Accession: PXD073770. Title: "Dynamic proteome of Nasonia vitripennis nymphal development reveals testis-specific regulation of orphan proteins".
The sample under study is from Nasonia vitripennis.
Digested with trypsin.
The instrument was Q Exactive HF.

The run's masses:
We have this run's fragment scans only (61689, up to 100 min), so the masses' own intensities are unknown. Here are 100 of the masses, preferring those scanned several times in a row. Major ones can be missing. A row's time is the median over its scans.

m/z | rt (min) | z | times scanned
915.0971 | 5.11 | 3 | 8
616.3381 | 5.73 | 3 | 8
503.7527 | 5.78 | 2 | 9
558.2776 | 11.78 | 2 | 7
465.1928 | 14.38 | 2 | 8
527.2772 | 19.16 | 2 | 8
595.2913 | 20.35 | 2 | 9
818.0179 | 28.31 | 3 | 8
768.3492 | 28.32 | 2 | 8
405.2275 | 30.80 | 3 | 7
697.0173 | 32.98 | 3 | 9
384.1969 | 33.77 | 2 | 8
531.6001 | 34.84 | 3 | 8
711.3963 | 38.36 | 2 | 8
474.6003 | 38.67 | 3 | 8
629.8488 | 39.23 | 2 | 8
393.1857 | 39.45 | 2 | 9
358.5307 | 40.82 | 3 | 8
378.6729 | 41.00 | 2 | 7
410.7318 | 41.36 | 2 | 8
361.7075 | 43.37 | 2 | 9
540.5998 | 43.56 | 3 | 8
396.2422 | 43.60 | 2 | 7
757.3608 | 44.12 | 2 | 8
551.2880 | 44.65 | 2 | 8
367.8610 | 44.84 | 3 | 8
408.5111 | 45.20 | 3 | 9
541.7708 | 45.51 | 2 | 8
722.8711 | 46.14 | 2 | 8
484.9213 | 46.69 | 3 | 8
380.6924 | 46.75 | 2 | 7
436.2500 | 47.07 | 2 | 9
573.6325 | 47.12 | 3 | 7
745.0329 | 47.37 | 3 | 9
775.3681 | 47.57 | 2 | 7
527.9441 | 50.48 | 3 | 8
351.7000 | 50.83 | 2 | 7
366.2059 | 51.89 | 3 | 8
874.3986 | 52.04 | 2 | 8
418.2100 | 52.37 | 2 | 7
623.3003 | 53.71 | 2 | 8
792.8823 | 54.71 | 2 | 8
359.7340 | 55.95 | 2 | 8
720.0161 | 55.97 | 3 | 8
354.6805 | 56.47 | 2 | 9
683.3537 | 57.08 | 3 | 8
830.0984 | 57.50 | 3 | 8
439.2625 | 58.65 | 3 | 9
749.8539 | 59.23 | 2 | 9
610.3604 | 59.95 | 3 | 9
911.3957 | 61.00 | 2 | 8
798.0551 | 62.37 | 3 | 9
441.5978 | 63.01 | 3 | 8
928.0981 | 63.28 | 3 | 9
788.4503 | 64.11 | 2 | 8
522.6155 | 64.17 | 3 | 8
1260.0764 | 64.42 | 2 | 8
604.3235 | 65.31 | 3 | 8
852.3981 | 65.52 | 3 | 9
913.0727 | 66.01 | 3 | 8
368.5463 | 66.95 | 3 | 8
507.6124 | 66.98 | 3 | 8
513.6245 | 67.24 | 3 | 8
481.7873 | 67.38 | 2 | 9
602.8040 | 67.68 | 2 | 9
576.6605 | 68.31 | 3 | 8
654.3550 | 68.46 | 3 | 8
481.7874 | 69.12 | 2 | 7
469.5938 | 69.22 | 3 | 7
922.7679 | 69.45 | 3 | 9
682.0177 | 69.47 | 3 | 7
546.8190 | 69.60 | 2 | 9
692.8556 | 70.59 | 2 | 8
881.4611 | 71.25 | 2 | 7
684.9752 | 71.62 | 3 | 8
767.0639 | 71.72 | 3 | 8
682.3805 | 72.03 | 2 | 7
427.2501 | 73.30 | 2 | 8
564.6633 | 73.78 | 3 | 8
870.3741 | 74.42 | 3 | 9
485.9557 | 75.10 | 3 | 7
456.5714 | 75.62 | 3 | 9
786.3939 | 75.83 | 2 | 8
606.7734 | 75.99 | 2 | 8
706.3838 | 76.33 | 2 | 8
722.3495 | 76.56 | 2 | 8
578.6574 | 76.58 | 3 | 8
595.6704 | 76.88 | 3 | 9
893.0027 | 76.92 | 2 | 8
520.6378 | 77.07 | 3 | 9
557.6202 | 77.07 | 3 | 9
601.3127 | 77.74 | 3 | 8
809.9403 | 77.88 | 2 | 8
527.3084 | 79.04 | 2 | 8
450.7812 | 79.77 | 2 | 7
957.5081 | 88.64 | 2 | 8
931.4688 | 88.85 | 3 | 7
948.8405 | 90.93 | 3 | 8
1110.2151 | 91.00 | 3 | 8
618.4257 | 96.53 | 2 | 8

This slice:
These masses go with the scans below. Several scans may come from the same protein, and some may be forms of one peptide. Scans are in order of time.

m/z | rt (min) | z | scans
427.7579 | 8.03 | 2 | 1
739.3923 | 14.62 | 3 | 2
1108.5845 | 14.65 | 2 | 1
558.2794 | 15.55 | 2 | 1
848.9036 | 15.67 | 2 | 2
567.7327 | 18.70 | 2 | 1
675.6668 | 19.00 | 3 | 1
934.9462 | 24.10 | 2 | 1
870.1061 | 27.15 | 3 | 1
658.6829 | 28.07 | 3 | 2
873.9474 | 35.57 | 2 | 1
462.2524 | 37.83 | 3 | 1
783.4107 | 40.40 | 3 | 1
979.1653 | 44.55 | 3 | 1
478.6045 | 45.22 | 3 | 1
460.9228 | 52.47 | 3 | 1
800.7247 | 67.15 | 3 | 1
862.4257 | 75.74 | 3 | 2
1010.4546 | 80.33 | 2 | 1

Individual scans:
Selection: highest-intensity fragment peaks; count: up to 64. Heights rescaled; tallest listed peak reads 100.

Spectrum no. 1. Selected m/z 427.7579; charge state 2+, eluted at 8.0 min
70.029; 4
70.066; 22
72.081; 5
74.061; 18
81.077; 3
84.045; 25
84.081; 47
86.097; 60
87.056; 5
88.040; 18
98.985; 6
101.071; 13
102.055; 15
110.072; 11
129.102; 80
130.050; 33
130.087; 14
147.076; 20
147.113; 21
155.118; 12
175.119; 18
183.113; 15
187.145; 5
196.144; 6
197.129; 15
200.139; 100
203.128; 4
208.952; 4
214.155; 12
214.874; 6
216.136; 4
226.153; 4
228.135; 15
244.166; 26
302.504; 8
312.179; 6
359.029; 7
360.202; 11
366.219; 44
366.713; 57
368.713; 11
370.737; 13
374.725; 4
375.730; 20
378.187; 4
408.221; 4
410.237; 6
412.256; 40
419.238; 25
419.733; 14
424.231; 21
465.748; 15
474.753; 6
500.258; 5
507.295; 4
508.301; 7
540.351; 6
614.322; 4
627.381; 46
Putative peptide: NLSKPAPK
ID confidence: 99%
Lower-ranked matches: none
Ion assignments: y1 +K (147.113), y2 +P (244.166), y4 +PA (412.256), y5 +K (540.351), y6 +S (627.381), y7^2 +L (370.737), b2 +NL (228.135), y1-H2O (129.102), y1-NH3 (130.087), y2-H2O (226.153), a1 (87.056), a2 (200.139), Imm-P (70.066), Imm-K-NH3 (84.081), Imm-L/I (86.097)

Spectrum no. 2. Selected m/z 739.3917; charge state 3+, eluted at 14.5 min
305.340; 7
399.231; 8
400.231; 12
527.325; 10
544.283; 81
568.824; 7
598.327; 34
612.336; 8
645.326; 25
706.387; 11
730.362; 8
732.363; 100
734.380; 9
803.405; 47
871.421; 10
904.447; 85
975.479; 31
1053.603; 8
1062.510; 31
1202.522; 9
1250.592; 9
Putative peptide: KQAAKPVATASTSATASTPGQSR
ID confidence: 99%
Lower-ranked matches: none
Ion assignments: y5 (544.283), y6 +T (645.326), y7 +S (732.363), y8 +A (803.405), y9 +T (904.447), y10 +A (975.479), y11 +S (1062.510), y13 +ST (1250.592), b4 (399.231), b5 +K (527.325), b11 (1053.603), b12-H2O^2 (568.824), b13-H2O^2 (612.336), b16-NH3^2 (734.380)

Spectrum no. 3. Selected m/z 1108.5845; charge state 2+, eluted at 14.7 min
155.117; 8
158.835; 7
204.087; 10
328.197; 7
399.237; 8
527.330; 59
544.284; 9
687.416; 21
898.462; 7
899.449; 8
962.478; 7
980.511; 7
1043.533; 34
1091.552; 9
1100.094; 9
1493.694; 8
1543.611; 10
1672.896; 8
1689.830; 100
Same neutral mass as scan 2, in a different charge state and at about the same time. Recurring here: scan 2's b4, b5 and y5.
Putative peptide: KQAAKPVATASTSATASTPGQSR
ID confidence: 90%
Lower-ranked matches: none
Ion assignments: y5 (544.284), y16 (1493.694), y18 +PV (1689.830), y21^2 +AAK (980.511), b3 +KQA (328.197), b4 +A (399.237), b5 +K (527.330), b18 (1672.896)

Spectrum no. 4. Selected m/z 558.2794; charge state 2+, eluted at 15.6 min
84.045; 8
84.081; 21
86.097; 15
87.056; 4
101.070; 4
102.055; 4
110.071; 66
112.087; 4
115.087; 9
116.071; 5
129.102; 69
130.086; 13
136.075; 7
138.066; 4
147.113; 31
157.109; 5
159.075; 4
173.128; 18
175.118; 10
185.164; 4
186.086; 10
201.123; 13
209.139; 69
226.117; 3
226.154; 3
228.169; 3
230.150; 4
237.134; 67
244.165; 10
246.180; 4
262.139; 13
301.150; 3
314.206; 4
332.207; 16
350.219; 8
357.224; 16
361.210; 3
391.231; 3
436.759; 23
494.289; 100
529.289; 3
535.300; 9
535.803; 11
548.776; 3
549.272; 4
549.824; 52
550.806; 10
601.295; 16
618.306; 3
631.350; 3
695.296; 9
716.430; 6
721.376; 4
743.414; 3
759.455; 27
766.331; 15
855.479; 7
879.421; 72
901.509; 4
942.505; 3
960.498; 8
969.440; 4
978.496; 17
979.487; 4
Putative peptide: HVLASC(cam)SVDK
ID confidence: 99%
Lower-ranked matches: none
Ion assignments: y1 +K (147.113), y2 +D (262.139), y3 +V (361.210), y6 +SC(cam)S (695.296), y7 +A (766.331), y8 +L (879.421), y9 +V (978.496), b2 +HV (237.134), b3 +L (350.219), b9 (969.440), y1-H2O (129.102), y1-NH3 (130.086), y9-H2O (960.498), b3-H2O (332.207), a2 (209.139), precursor-H2O^2 (549.272), int AS (159.075), Imm-K-NH3 (84.081), Imm-L/I (86.097), Imm-H (110.071)

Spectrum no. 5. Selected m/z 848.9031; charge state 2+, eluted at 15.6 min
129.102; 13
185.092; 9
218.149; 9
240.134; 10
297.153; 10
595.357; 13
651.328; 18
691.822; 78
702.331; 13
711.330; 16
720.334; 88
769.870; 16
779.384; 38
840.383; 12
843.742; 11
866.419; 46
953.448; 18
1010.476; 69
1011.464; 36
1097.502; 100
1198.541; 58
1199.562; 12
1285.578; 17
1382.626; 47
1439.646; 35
Putative peptide: GTVGPSTSGSSGASTSSAAK
ID confidence: 99%
Lower-ranked matches: none
Ion assignments: y2 +AK (218.149), y7 (651.328), y9 +GA (779.384), y10 +S (866.419), y11 +S (953.448), y12 +G (1010.476), y13 +S (1097.502), y14 +T (1198.541), y15 +S (1285.578), y16 +P (1382.626), y16^2 (691.822), y17 +G (1439.646), y17^2 (720.334), y18^2 +V (769.870), y1-H2O (129.102), y17-H2O^2 (711.330), b3-H2O (240.134), b4-H2O (297.153), precursor-NH3^2 (840.383), int PS (185.092)

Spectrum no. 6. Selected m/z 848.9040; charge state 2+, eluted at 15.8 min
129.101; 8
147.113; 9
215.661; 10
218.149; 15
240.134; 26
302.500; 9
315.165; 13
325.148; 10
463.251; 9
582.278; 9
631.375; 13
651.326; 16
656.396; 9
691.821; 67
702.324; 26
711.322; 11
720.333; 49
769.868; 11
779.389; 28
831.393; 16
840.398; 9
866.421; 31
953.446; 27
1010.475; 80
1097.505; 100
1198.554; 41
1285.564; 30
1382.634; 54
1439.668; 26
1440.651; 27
Same precursor as scan 5 and at about the same time. Shared peaks include that scan's y12, y13, y14, y16, y16^2, y17, y17^2 and y18^2.
Putative peptide: GTVGPSTSGSSGASTSSAAK
ID confidence: 99%
Lower-ranked matches: none
Ion assignments: y1 +K (147.113), y2 +A (218.149), y5 +SSA (463.251), y7 +ST (651.326), y9 +GA (779.389), y10 +S (866.421), y11 +S (953.446), y12 +G (1010.475), y13 +S (1097.505), y14 +T (1198.554), y16 +PS (1382.634), y16^2 (691.821), y17 +G (1439.668), y17^2 (720.333), y18^2 +V (769.868), b4 (315.165), y1-H2O (129.101), y17-H2O^2 (711.322), b3-H2O (240.134)

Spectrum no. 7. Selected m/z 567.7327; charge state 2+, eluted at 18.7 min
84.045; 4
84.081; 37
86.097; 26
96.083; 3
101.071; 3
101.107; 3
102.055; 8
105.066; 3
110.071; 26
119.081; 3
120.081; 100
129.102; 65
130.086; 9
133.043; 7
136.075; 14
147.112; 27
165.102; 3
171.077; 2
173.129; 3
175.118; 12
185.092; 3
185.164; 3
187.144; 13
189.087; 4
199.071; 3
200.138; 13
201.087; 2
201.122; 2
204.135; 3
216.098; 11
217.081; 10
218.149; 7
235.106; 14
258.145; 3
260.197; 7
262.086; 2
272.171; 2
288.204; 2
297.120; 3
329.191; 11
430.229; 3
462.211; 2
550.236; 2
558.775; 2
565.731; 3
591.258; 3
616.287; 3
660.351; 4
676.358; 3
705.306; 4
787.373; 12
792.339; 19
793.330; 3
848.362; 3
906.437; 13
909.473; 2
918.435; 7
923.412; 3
Putative peptide: unknown

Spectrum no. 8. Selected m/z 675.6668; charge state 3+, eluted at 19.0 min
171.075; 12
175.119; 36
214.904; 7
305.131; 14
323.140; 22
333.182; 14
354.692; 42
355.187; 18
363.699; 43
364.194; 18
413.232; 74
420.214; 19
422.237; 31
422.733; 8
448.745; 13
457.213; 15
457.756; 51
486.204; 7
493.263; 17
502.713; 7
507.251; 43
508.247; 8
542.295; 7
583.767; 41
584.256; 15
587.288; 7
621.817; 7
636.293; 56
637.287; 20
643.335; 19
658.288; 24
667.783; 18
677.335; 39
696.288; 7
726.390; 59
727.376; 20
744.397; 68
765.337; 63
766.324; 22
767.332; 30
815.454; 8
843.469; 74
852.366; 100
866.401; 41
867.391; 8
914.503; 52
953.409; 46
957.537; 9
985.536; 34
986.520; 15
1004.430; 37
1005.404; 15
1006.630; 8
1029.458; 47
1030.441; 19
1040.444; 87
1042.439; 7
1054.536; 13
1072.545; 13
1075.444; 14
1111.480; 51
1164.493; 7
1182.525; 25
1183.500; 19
Putative peptide: RVANTTTVAASTSEESSSAR
ID confidence: 99%
Lower-ranked matches: none
Ion assignments: y1 +R (175.119), y3 +SA (333.182), y4 +S (420.214), y5 +S (507.251), y6 +E (636.293), y7 +E (765.337), y8 +S (852.366), y9 +T (953.409), y10 +S (1040.444), y11 +A (1111.480), y12 +A (1182.525), b5 (542.295), b7 +TT (744.397), b8 +V (843.469), b8^2 (422.237), b9 +A (914.503), b9^2 (457.756), b10 +A (985.536), y12-H2O (1164.493), b7-H2O (726.390), b7-NH3 (727.376), b7-H2O^2 (363.699), b7-NH3^2 (364.194), b8-H2O^2 (413.232), b9-H2O^2 (448.745), b13-H2O^2 (621.817)

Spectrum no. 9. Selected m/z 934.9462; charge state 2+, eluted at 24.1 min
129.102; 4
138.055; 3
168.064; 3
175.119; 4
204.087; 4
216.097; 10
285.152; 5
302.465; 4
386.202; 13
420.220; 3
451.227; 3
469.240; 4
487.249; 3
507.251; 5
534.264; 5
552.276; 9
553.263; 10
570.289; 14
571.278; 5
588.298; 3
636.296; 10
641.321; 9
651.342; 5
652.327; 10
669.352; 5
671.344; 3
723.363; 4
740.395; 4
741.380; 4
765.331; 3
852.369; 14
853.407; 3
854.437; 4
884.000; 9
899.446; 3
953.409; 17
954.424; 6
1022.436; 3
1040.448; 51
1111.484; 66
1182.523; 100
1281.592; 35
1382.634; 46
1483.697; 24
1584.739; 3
Against scan 8, the neutral mass is about 156.10 Da lighter. Shared peaks include scan 8's y5, y6, y7, y8, y9, y10, y11 and y12. Shifted by that mass: scan 8's b5 to 386.202 (b4 here), b7 to 588.298 (b6 here).
Putative peptide: VANTTTVAASTSEESSSAR
ID confidence: 99%
Lower-ranked matches: none
Ion assignments: y1 +R (175.119), y4 +SSA (420.220), y5 +S (507.251), y6 +E (636.296), y7 +E (765.331), y8 +S (852.369), y9 +T (953.409), y10 +S (1040.448), y11 +A (1111.484), y12 +A (1182.523), y13 +V (1281.592), y14 +T (1382.634), y15 +T (1483.697), y16 +T (1584.739), b3 +VAN (285.152), b4 +T (386.202), b5 +T (487.249), b6 +T (588.298), y10-H2O (1022.436), b5-H2O (469.240), b6-H2O (570.289), b6-NH3 (571.278), b7-H2O (669.352), b8-H2O (740.395), b8-NH3 (741.380), b10-NH3 (899.446), int NT (216.097)

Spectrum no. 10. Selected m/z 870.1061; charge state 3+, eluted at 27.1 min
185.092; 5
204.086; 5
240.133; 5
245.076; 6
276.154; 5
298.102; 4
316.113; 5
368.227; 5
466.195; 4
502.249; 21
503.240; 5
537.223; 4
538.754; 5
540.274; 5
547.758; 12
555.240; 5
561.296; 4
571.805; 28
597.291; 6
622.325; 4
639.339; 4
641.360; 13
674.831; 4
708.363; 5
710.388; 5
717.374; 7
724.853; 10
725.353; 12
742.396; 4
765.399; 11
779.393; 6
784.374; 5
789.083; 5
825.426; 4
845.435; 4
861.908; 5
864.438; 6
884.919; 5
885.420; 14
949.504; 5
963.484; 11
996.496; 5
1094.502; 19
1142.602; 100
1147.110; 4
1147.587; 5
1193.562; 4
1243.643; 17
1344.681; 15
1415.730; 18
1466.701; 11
Putative peptide: EDAPAAKPDQAVATTPTVQSKPEEK
ID confidence: 99%
Lower-ranked matches: none
Ion assignments: y2 +EK (276.154), y4 +PE (502.249), y6 +SK (717.374), y7 +Q (845.435), y10 +PTV (1142.602), y10^2 (571.805), y11 +T (1243.643), y11^2 (622.325), y12 +T (1344.681), y13 +A (1415.730), y13^2 (708.363), y18^2 (963.484), y22^2 (1147.110), b2 +ED (245.076), b3 +A (316.113), b6 +PAA (555.240), b11 (1094.502), b11^2 (547.758), b12 +V (1193.562), b12^2 (597.291), b15 +ATT (1466.701), b3-H2O (298.102), b5-H2O (466.195), b6-H2O (537.223), b10-H2O^2 (503.240), b11-H2O^2 (538.754), b14-NH3^2 (674.831), b15-H2O^2 (724.853), b15-NH3^2 (725.353), precursor-NH3^3 (864.438), int APA (240.133), int PAAK (368.227), int PTVQSK (641.360)

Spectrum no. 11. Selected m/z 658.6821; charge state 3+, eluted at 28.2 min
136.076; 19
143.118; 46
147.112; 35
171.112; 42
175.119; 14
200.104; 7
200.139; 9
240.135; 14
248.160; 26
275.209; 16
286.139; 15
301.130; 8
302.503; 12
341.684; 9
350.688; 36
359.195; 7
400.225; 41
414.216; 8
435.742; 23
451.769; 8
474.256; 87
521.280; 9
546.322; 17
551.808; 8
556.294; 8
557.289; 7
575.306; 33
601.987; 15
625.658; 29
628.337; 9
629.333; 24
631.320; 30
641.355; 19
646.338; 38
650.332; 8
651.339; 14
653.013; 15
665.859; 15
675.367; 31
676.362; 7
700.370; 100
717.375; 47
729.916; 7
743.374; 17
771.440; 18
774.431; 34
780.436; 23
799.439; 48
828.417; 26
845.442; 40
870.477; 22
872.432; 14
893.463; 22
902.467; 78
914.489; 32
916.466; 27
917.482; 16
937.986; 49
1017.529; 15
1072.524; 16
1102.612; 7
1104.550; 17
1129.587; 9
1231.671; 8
Putative peptide: ARGTATAAVASTAQAATPETK
ID confidence: 99%
Lower-ranked matches: none
Ion assignments: y1 +K (147.112), y2 +T (248.160), y4 +PE (474.256), y5 +T (575.306), y6 +A (646.338), y7 +A (717.375), y7^2 (359.195), y8 +Q (845.442), y9 +A (916.466), y10 +T (1017.529), y11 +S (1104.550), b7 (629.333), b8 +A (700.370), b8^2 (350.688), b9 +V (799.439), b9^2 (400.225), b10 +A (870.477), b10^2 (435.742), b13 +STA (1129.587), y5-H2O (557.289), y6-H2O (628.337), y8-NH3 (828.417), y8-H2O^2 (414.216), b8-H2O^2 (341.684), b13-H2O^2 (556.294), a9 (771.440), precursor-NH3^3 (653.013), int AV-CO (143.118), int AV (171.112), int AQ (200.104)

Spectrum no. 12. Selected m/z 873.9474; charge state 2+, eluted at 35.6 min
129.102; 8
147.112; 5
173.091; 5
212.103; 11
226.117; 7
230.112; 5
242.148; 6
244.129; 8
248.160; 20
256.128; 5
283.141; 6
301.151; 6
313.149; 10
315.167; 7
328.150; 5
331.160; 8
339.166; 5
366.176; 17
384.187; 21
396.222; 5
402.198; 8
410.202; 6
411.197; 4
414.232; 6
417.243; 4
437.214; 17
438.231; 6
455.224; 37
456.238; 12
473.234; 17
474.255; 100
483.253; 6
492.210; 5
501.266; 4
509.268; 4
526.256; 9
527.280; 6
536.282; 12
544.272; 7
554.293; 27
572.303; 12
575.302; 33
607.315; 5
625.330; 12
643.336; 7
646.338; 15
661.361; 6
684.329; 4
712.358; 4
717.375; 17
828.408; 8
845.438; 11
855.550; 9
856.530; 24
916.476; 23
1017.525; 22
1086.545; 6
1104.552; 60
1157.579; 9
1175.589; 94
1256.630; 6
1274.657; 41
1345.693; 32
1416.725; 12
Compared with scan 11, this peptide measures about 227.14 Da lighter. Recurring here: scan 11's y4, y5, y6, y7, y8, y9, y10 and y11. Moved by the same mass: scan 11's b7 to 402.198 (b5 here), b8 to 473.234 (b6 here), b9 to 572.303 (b7 here), b10 to 643.336 (b8 here).
Putative peptide: GTATAAVASTAQAATPETK
ID confidence: 99%
Lower-ranked matches: none
Ion assignments: y1 +K (147.112), y2 +T (248.160), y4 +PE (474.255), y5 +T (575.302), y6 +A (646.338), y7 +A (717.375), y8 +Q (845.438), y9 +A (916.476), y10 +T (1017.525), y10^2 (509.268), y11 +S (1104.552), y12 +A (1175.589), y13 +V (1274.657), y14 +A (1345.693), y15 +A (1416.725), b3 +GTA (230.112), b4 +T (331.160), b5 +A (402.198), b6 +A (473.234), b7 +V (572.303), b8 +A (643.336), y1-H2O (129.102), y8-NH3 (828.408), y11-H2O (1086.545), y11-NH3^2 (544.272), y12-H2O (1157.579), b3-H2O (212.103), b4-H2O (313.149), b5-H2O (384.187), b6-H2O (455.224), b7-H2O (554.293), b8-H2O (625.330), b9-H2O (712.358), int TA (173.091), int ATA-H2O (226.117), int AAV (242.148), int ATA (244.129), int TAQ-H2O (283.141), int TAQ (301.151), int ATAA (315.167), int TPE (328.150)

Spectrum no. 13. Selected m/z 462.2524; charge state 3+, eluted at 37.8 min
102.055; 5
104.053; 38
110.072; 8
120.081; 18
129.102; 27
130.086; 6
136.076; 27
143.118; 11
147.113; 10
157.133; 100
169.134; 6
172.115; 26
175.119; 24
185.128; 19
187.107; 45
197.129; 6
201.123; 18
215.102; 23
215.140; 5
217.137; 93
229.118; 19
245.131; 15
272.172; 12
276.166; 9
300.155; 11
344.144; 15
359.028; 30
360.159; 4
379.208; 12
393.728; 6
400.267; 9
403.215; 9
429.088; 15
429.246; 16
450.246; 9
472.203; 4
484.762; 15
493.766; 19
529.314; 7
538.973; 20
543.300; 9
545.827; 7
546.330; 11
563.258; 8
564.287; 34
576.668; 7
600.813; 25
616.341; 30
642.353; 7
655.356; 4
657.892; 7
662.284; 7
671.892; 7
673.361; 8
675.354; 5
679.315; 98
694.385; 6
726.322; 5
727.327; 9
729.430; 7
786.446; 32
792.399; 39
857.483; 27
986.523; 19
Putative peptide: AIDVEAGLSEKPR
ID confidence: 99%
Lower-ranked matches: none
Ion assignments: y1 +R (175.119), y2 +P (272.172), y3 +K (400.267), y4 +E (529.314), y5 +S (616.341), y6 +L (729.430), y7 +G (786.446), y7^2 (393.728), y8 +A (857.483), y8^2 (429.246), y9 +E (986.523), y9^2 (493.766), y10^2 +V (543.300), y11^2 +D (600.813), b2 +AI (185.128), b3 +D (300.155), y9-H2O^2 (484.762), a2 (157.133), int DVE (344.144), Imm-E (102.055)
Probable second peptide in the scan: MLDNAGFR [z=2] - b2 (245.131), b3 (360.159), y3 (379.208), y4 (450.246), y5 (564.287), y6 (679.315), y7 (792.399)

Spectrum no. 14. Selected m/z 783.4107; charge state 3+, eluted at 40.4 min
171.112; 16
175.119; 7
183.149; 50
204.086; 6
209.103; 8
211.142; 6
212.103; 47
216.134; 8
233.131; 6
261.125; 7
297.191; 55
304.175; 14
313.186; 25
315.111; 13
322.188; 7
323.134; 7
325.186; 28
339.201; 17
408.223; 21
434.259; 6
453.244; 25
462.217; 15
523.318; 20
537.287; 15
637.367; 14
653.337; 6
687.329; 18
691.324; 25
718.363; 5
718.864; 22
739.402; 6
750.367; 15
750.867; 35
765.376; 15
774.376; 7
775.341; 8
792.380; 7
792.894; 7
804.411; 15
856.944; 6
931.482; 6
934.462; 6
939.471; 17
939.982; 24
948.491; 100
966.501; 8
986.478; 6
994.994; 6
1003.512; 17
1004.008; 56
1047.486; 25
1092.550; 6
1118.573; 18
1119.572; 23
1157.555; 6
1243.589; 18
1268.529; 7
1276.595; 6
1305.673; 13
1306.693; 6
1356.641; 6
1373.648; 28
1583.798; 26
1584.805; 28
Putative peptide: GGPIQPSKPLPTQNEITQGEEK
ID confidence: 90%
Lower-ranked matches: none
Ion assignments: y4 (462.217), y6 +TQ (691.324), y7 +I (804.411), y9 +NE (1047.486), y11 +TQ (1276.595), y12 +P (1373.648), y12^2 (687.329), y14 +PL (1583.798), y17^2 +PSK (948.491), b3 +GGP (212.103), b4 +I (325.186), b5 +Q (453.244), y10-H2O (1157.555), y12-NH3 (1356.641), y17-H2O^2 (939.471), y17-NH3^2 (939.982), y18-H2O^2 (1003.512), y18-NH3^2 (1004.008), b21-H2O^2 (1092.550), a4 (297.191), int PI-CO (183.149), int PI (211.142), int SK (216.134), int PSK (313.186), int PIQ (339.201), y14 13C (1584.805)

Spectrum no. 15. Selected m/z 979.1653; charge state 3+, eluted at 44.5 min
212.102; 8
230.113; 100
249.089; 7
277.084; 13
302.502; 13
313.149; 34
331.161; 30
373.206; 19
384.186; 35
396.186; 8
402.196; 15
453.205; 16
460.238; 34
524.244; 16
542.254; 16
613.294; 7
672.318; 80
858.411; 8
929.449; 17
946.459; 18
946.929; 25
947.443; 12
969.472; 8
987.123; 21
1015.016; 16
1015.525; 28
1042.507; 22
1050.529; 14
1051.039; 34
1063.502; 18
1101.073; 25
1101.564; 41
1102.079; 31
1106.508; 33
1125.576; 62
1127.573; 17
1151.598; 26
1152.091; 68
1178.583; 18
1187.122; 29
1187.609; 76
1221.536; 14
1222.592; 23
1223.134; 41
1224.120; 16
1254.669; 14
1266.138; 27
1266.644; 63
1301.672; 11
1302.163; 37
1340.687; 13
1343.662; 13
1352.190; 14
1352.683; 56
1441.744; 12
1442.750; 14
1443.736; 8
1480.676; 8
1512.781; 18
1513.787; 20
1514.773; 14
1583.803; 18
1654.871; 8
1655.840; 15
Putative peptide: TQTASAATTAATTTAAATSKPVASVPDSPEK picked at isotope +3
ID confidence: 99%
Lower-ranked matches: none
Ion assignments: y3 +PEK (373.206), y4 +S (460.238), y6 +PD (672.318), y8 +SV (858.411), y9 +A (929.449), y11 +PV (1125.576), y13 +SK (1340.687), y14 +T (1441.744), y15 +A (1512.781), y16 +A (1583.803), y17 +A (1654.871), y21^2 (1015.016), y22^2 +A (1050.529), y23^2 +T (1101.073), y24^2 +T (1151.598), y25^2 +A (1187.122), y27^2 +SA (1266.138), y28^2 +A (1301.672), y29^2 +T (1352.190), b2 +TQ (230.113), b3 +T (331.161), b4 +A (402.196), y25-NH3^2 (1178.583), y29-NH3^2 (1343.662), b2-H2O (212.102), b3-H2O (313.149), b4-H2O (384.186), b6-H2O (542.254), b7-H2O (613.294), y21^2 13C (1015.525), y22^2 13C (1051.039), y24^2 13C (1152.091), y27^2 13C (1266.644), y28^2 13C (1302.163), y29^2 13C (1352.683), y14 13C (1442.750), y15 13C (1513.787)

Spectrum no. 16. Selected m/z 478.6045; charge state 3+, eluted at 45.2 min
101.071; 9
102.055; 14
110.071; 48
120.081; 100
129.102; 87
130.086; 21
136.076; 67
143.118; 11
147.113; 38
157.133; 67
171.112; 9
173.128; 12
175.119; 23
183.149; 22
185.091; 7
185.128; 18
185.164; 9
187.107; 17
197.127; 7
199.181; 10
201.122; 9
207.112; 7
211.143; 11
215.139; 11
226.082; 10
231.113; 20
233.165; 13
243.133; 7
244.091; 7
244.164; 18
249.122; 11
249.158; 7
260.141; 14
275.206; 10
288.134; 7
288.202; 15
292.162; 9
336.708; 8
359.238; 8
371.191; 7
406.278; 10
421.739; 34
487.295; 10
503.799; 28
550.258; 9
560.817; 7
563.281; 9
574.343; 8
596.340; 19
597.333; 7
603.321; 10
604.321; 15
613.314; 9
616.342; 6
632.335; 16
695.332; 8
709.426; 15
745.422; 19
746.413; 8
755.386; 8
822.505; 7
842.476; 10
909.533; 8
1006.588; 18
Putative peptide: ALENPSLLSAYKK
ID confidence: 99%
Lower-ranked matches: none
Ion assignments: y1 +K (147.113), y2 +K (275.206), y5 +SAY (596.340), y6 +L (709.426), y7 +L (822.505), y8 +S (909.533), y9 +P (1006.588), y9^2 (503.799), y10^2 +N (560.817), b2 +AL (185.128), y1-H2O (129.102), y1-NH3 (130.086), y11-H2O^2 (616.342), a2 (157.133), Imm-E (102.055), Imm-Y (136.076)

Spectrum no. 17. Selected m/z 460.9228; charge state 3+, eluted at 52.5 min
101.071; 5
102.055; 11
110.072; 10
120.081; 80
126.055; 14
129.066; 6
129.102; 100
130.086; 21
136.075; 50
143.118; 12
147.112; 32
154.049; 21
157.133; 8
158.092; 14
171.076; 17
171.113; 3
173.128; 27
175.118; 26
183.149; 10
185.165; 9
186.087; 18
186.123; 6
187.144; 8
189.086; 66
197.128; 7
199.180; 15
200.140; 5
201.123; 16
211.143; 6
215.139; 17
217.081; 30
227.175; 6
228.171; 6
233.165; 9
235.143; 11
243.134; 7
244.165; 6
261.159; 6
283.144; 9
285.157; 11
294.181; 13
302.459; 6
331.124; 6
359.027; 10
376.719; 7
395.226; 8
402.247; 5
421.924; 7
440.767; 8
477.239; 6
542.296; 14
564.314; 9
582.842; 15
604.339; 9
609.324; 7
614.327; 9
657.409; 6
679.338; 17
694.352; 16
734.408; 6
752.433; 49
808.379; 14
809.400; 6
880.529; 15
Putative peptide: SENAVKPIFTFK
ID confidence: 99%
Lower-ranked matches: none
Ion assignments: y1 +K (147.112), y2 +F (294.181), y3 +T (395.226), y4 +F (542.296), y6 +PI (752.433), y6^2 (376.719), y7 +K (880.529), y7^2 (440.767), y10^2 +NAV (582.842), b2 +SE (217.081), b3 +N (331.124), y1-H2O (129.102), y1-NH3 (130.086), a2 (189.086), int NAV (285.157), Imm-E (102.055), Imm-F (120.081)

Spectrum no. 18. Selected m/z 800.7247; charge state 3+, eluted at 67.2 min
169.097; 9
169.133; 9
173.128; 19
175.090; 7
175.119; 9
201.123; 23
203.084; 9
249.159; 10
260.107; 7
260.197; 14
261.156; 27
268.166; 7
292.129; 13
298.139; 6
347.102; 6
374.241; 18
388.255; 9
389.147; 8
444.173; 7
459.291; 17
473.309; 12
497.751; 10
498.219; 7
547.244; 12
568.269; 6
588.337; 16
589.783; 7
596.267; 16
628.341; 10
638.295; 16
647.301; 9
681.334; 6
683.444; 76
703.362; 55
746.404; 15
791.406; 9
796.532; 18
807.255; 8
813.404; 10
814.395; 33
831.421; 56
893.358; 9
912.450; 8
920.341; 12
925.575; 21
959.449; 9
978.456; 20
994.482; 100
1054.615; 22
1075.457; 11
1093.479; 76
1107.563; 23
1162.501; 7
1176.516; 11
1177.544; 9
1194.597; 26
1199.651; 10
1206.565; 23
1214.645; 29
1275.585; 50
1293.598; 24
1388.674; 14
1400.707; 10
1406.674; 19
Putative peptide: VTEEHPDGLDISLYQDEAQLK
ID confidence: 99%
Lower-ranked matches: none
Ion assignments: y2 +LK (260.197), y3 +Q (388.255), y4 +A (459.291), y5 +E (588.337), y6 +D (703.362), y7 +Q (831.421), y8 +Y (994.482), y8^2 (497.751), y9 +L (1107.563), y10 +S (1194.597), b2 +VT (201.123), b5 +EEH (596.267), b9 (978.456), b10 +D (1093.479), b10^2 (547.244), b11 +I (1206.565), b12 +S (1293.598), b12^2 (647.301), b13 +L (1406.674), y7-H2O (813.404), y7-NH3 (814.395), b12-H2O (1275.585), b12-H2O^2 (638.295), b13-H2O (1388.674), a2 (173.128), a5 (568.269), int YQ (292.129), int QDEA (444.173), int PDGLD (498.219)

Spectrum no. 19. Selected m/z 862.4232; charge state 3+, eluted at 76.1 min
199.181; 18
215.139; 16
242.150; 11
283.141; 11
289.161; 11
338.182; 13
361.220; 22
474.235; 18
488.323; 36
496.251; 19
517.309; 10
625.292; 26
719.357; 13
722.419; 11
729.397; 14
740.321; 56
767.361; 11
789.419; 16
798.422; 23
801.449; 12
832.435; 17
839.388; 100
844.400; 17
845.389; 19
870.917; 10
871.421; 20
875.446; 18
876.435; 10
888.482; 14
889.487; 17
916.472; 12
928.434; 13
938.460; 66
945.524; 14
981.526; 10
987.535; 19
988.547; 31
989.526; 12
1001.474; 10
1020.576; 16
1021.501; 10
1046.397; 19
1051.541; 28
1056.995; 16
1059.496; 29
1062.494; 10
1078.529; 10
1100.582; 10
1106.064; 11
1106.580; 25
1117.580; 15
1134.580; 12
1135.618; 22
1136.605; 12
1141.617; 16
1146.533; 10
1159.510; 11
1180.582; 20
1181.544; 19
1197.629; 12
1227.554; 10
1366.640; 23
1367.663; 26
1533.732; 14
Putative peptide: KVFLPGNTMETGEELVVDESAYR picked at isotope +1
ID confidence: 98%
Lower-ranked matches: none
Ion assignments: y2 +YR (338.182), y4 +SA (496.251), y5 +E (625.292), y6 +D (740.321), y7 +V (839.388), y8 +V (938.460), y9 +L (1051.541), y10 +E (1180.582), y12 +GE (1366.640), b4 (488.323), b10 (1117.580), b14 (1533.732), b14^2 (767.361)

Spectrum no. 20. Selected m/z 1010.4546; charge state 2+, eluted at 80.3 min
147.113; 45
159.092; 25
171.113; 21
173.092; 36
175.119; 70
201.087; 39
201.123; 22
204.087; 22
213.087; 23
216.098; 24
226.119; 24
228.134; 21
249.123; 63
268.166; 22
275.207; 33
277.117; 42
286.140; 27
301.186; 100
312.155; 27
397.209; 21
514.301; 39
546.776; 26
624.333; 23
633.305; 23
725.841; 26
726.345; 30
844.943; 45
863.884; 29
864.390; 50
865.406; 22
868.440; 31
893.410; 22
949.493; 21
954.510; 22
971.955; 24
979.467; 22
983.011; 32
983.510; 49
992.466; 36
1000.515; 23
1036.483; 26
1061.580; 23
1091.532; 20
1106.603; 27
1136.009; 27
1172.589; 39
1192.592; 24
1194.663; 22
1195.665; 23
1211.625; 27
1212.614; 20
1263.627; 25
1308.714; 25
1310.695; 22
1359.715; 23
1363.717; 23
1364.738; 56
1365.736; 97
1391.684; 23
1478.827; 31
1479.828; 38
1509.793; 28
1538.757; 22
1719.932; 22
Putative peptide: unassigned

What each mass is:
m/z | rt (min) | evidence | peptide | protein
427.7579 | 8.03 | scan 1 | NLSKPAPK | Uncharacterized protein (A0A7M7IVL4)
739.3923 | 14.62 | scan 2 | KQAAKPVATASTSATASTPGQSR | Uncharacterized protein (A0A7M7IVL4)
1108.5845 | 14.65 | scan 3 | KQAAKPVATASTSATASTPGQSR | Uncharacterized protein (A0A7M7IVL4)
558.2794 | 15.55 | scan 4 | HVLASC(cam)SVDK | Glutamate-rich WD repeat-containing protein 1 (A0A7M7QG19)
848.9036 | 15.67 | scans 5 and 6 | GTVGPSTSGSSGASTSSAAK | Uncharacterized protein (A0A7M7IVL4)
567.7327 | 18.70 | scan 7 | unknown | -
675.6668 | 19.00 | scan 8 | RVANTTTVAASTSEESSSAR | Uncharacterized protein (A0A7M7IVL4)
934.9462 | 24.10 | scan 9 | VANTTTVAASTSEESSSAR | Uncharacterized protein (A0A7M7IVL4)
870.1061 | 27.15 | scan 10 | EDAPAAKPDQAVATTPTVQSKPEEK | Uncharacterized protein (A0A7M7IVL4)
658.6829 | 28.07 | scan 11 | ARGTATAAVASTAQAATPETK | Uncharacterized protein (A0A7M7IVL4)
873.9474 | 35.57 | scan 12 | GTATAAVASTAQAATPETK | Uncharacterized protein (A0A7M7IVL4)
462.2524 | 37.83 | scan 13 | AIDVEAGLSEKPR | Uncharacterized protein (A0A7M7IVL4)
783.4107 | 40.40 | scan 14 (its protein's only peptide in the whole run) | GGPIQPSKPLPTQNEITQGEEK | Proteasome activator complex subunit 4 (A0A7M7IML0) (rests on one peptide)
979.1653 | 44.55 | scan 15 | TQTASAATTAATTTAAATSKPVASVPDSPEK picked at isotope +3 | Uncharacterized protein (A0A7M7IVL4)
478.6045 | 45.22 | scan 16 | ALENPSLLSAYKK | Glutamate-rich WD repeat-containing protein 1 (A0A7M7QG19)
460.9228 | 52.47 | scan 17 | SENAVKPIFTFK | Glutamate-rich WD repeat-containing protein 1 (A0A7M7QG19)
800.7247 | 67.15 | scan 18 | VTEEHPDGLDISLYQDEAQLK | Uncharacterized protein (A0A7M7IVL4)
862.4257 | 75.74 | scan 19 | KVFLPGNTMETGEELVVDESAYR picked at isotope +1 | Glutamate-rich WD repeat-containing protein 1 (A0A7M7QG19)
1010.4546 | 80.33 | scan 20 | unknown | -

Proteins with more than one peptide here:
- Scans 1, 2, 3, 5, 6, 8, 9, 10, 11, 12, 13, 15 and 18: 11 peptides of Uncharacterized protein (100677997, A0A7M7IVL4). These scans cover residues 295-319, 373-403, 465-472, 571-604, 700-719, 737-759, 762-782 and 790-809 of its 816 residues.
- Scans 4, 16, 17 and 19: 4 peptides of Glutamate-rich WD repeat-containing protein 1 (100117224, A0A7M7QG19). These scans cover residues 45-67, 195-207, 212-223 and 291-300 of its 463 residues.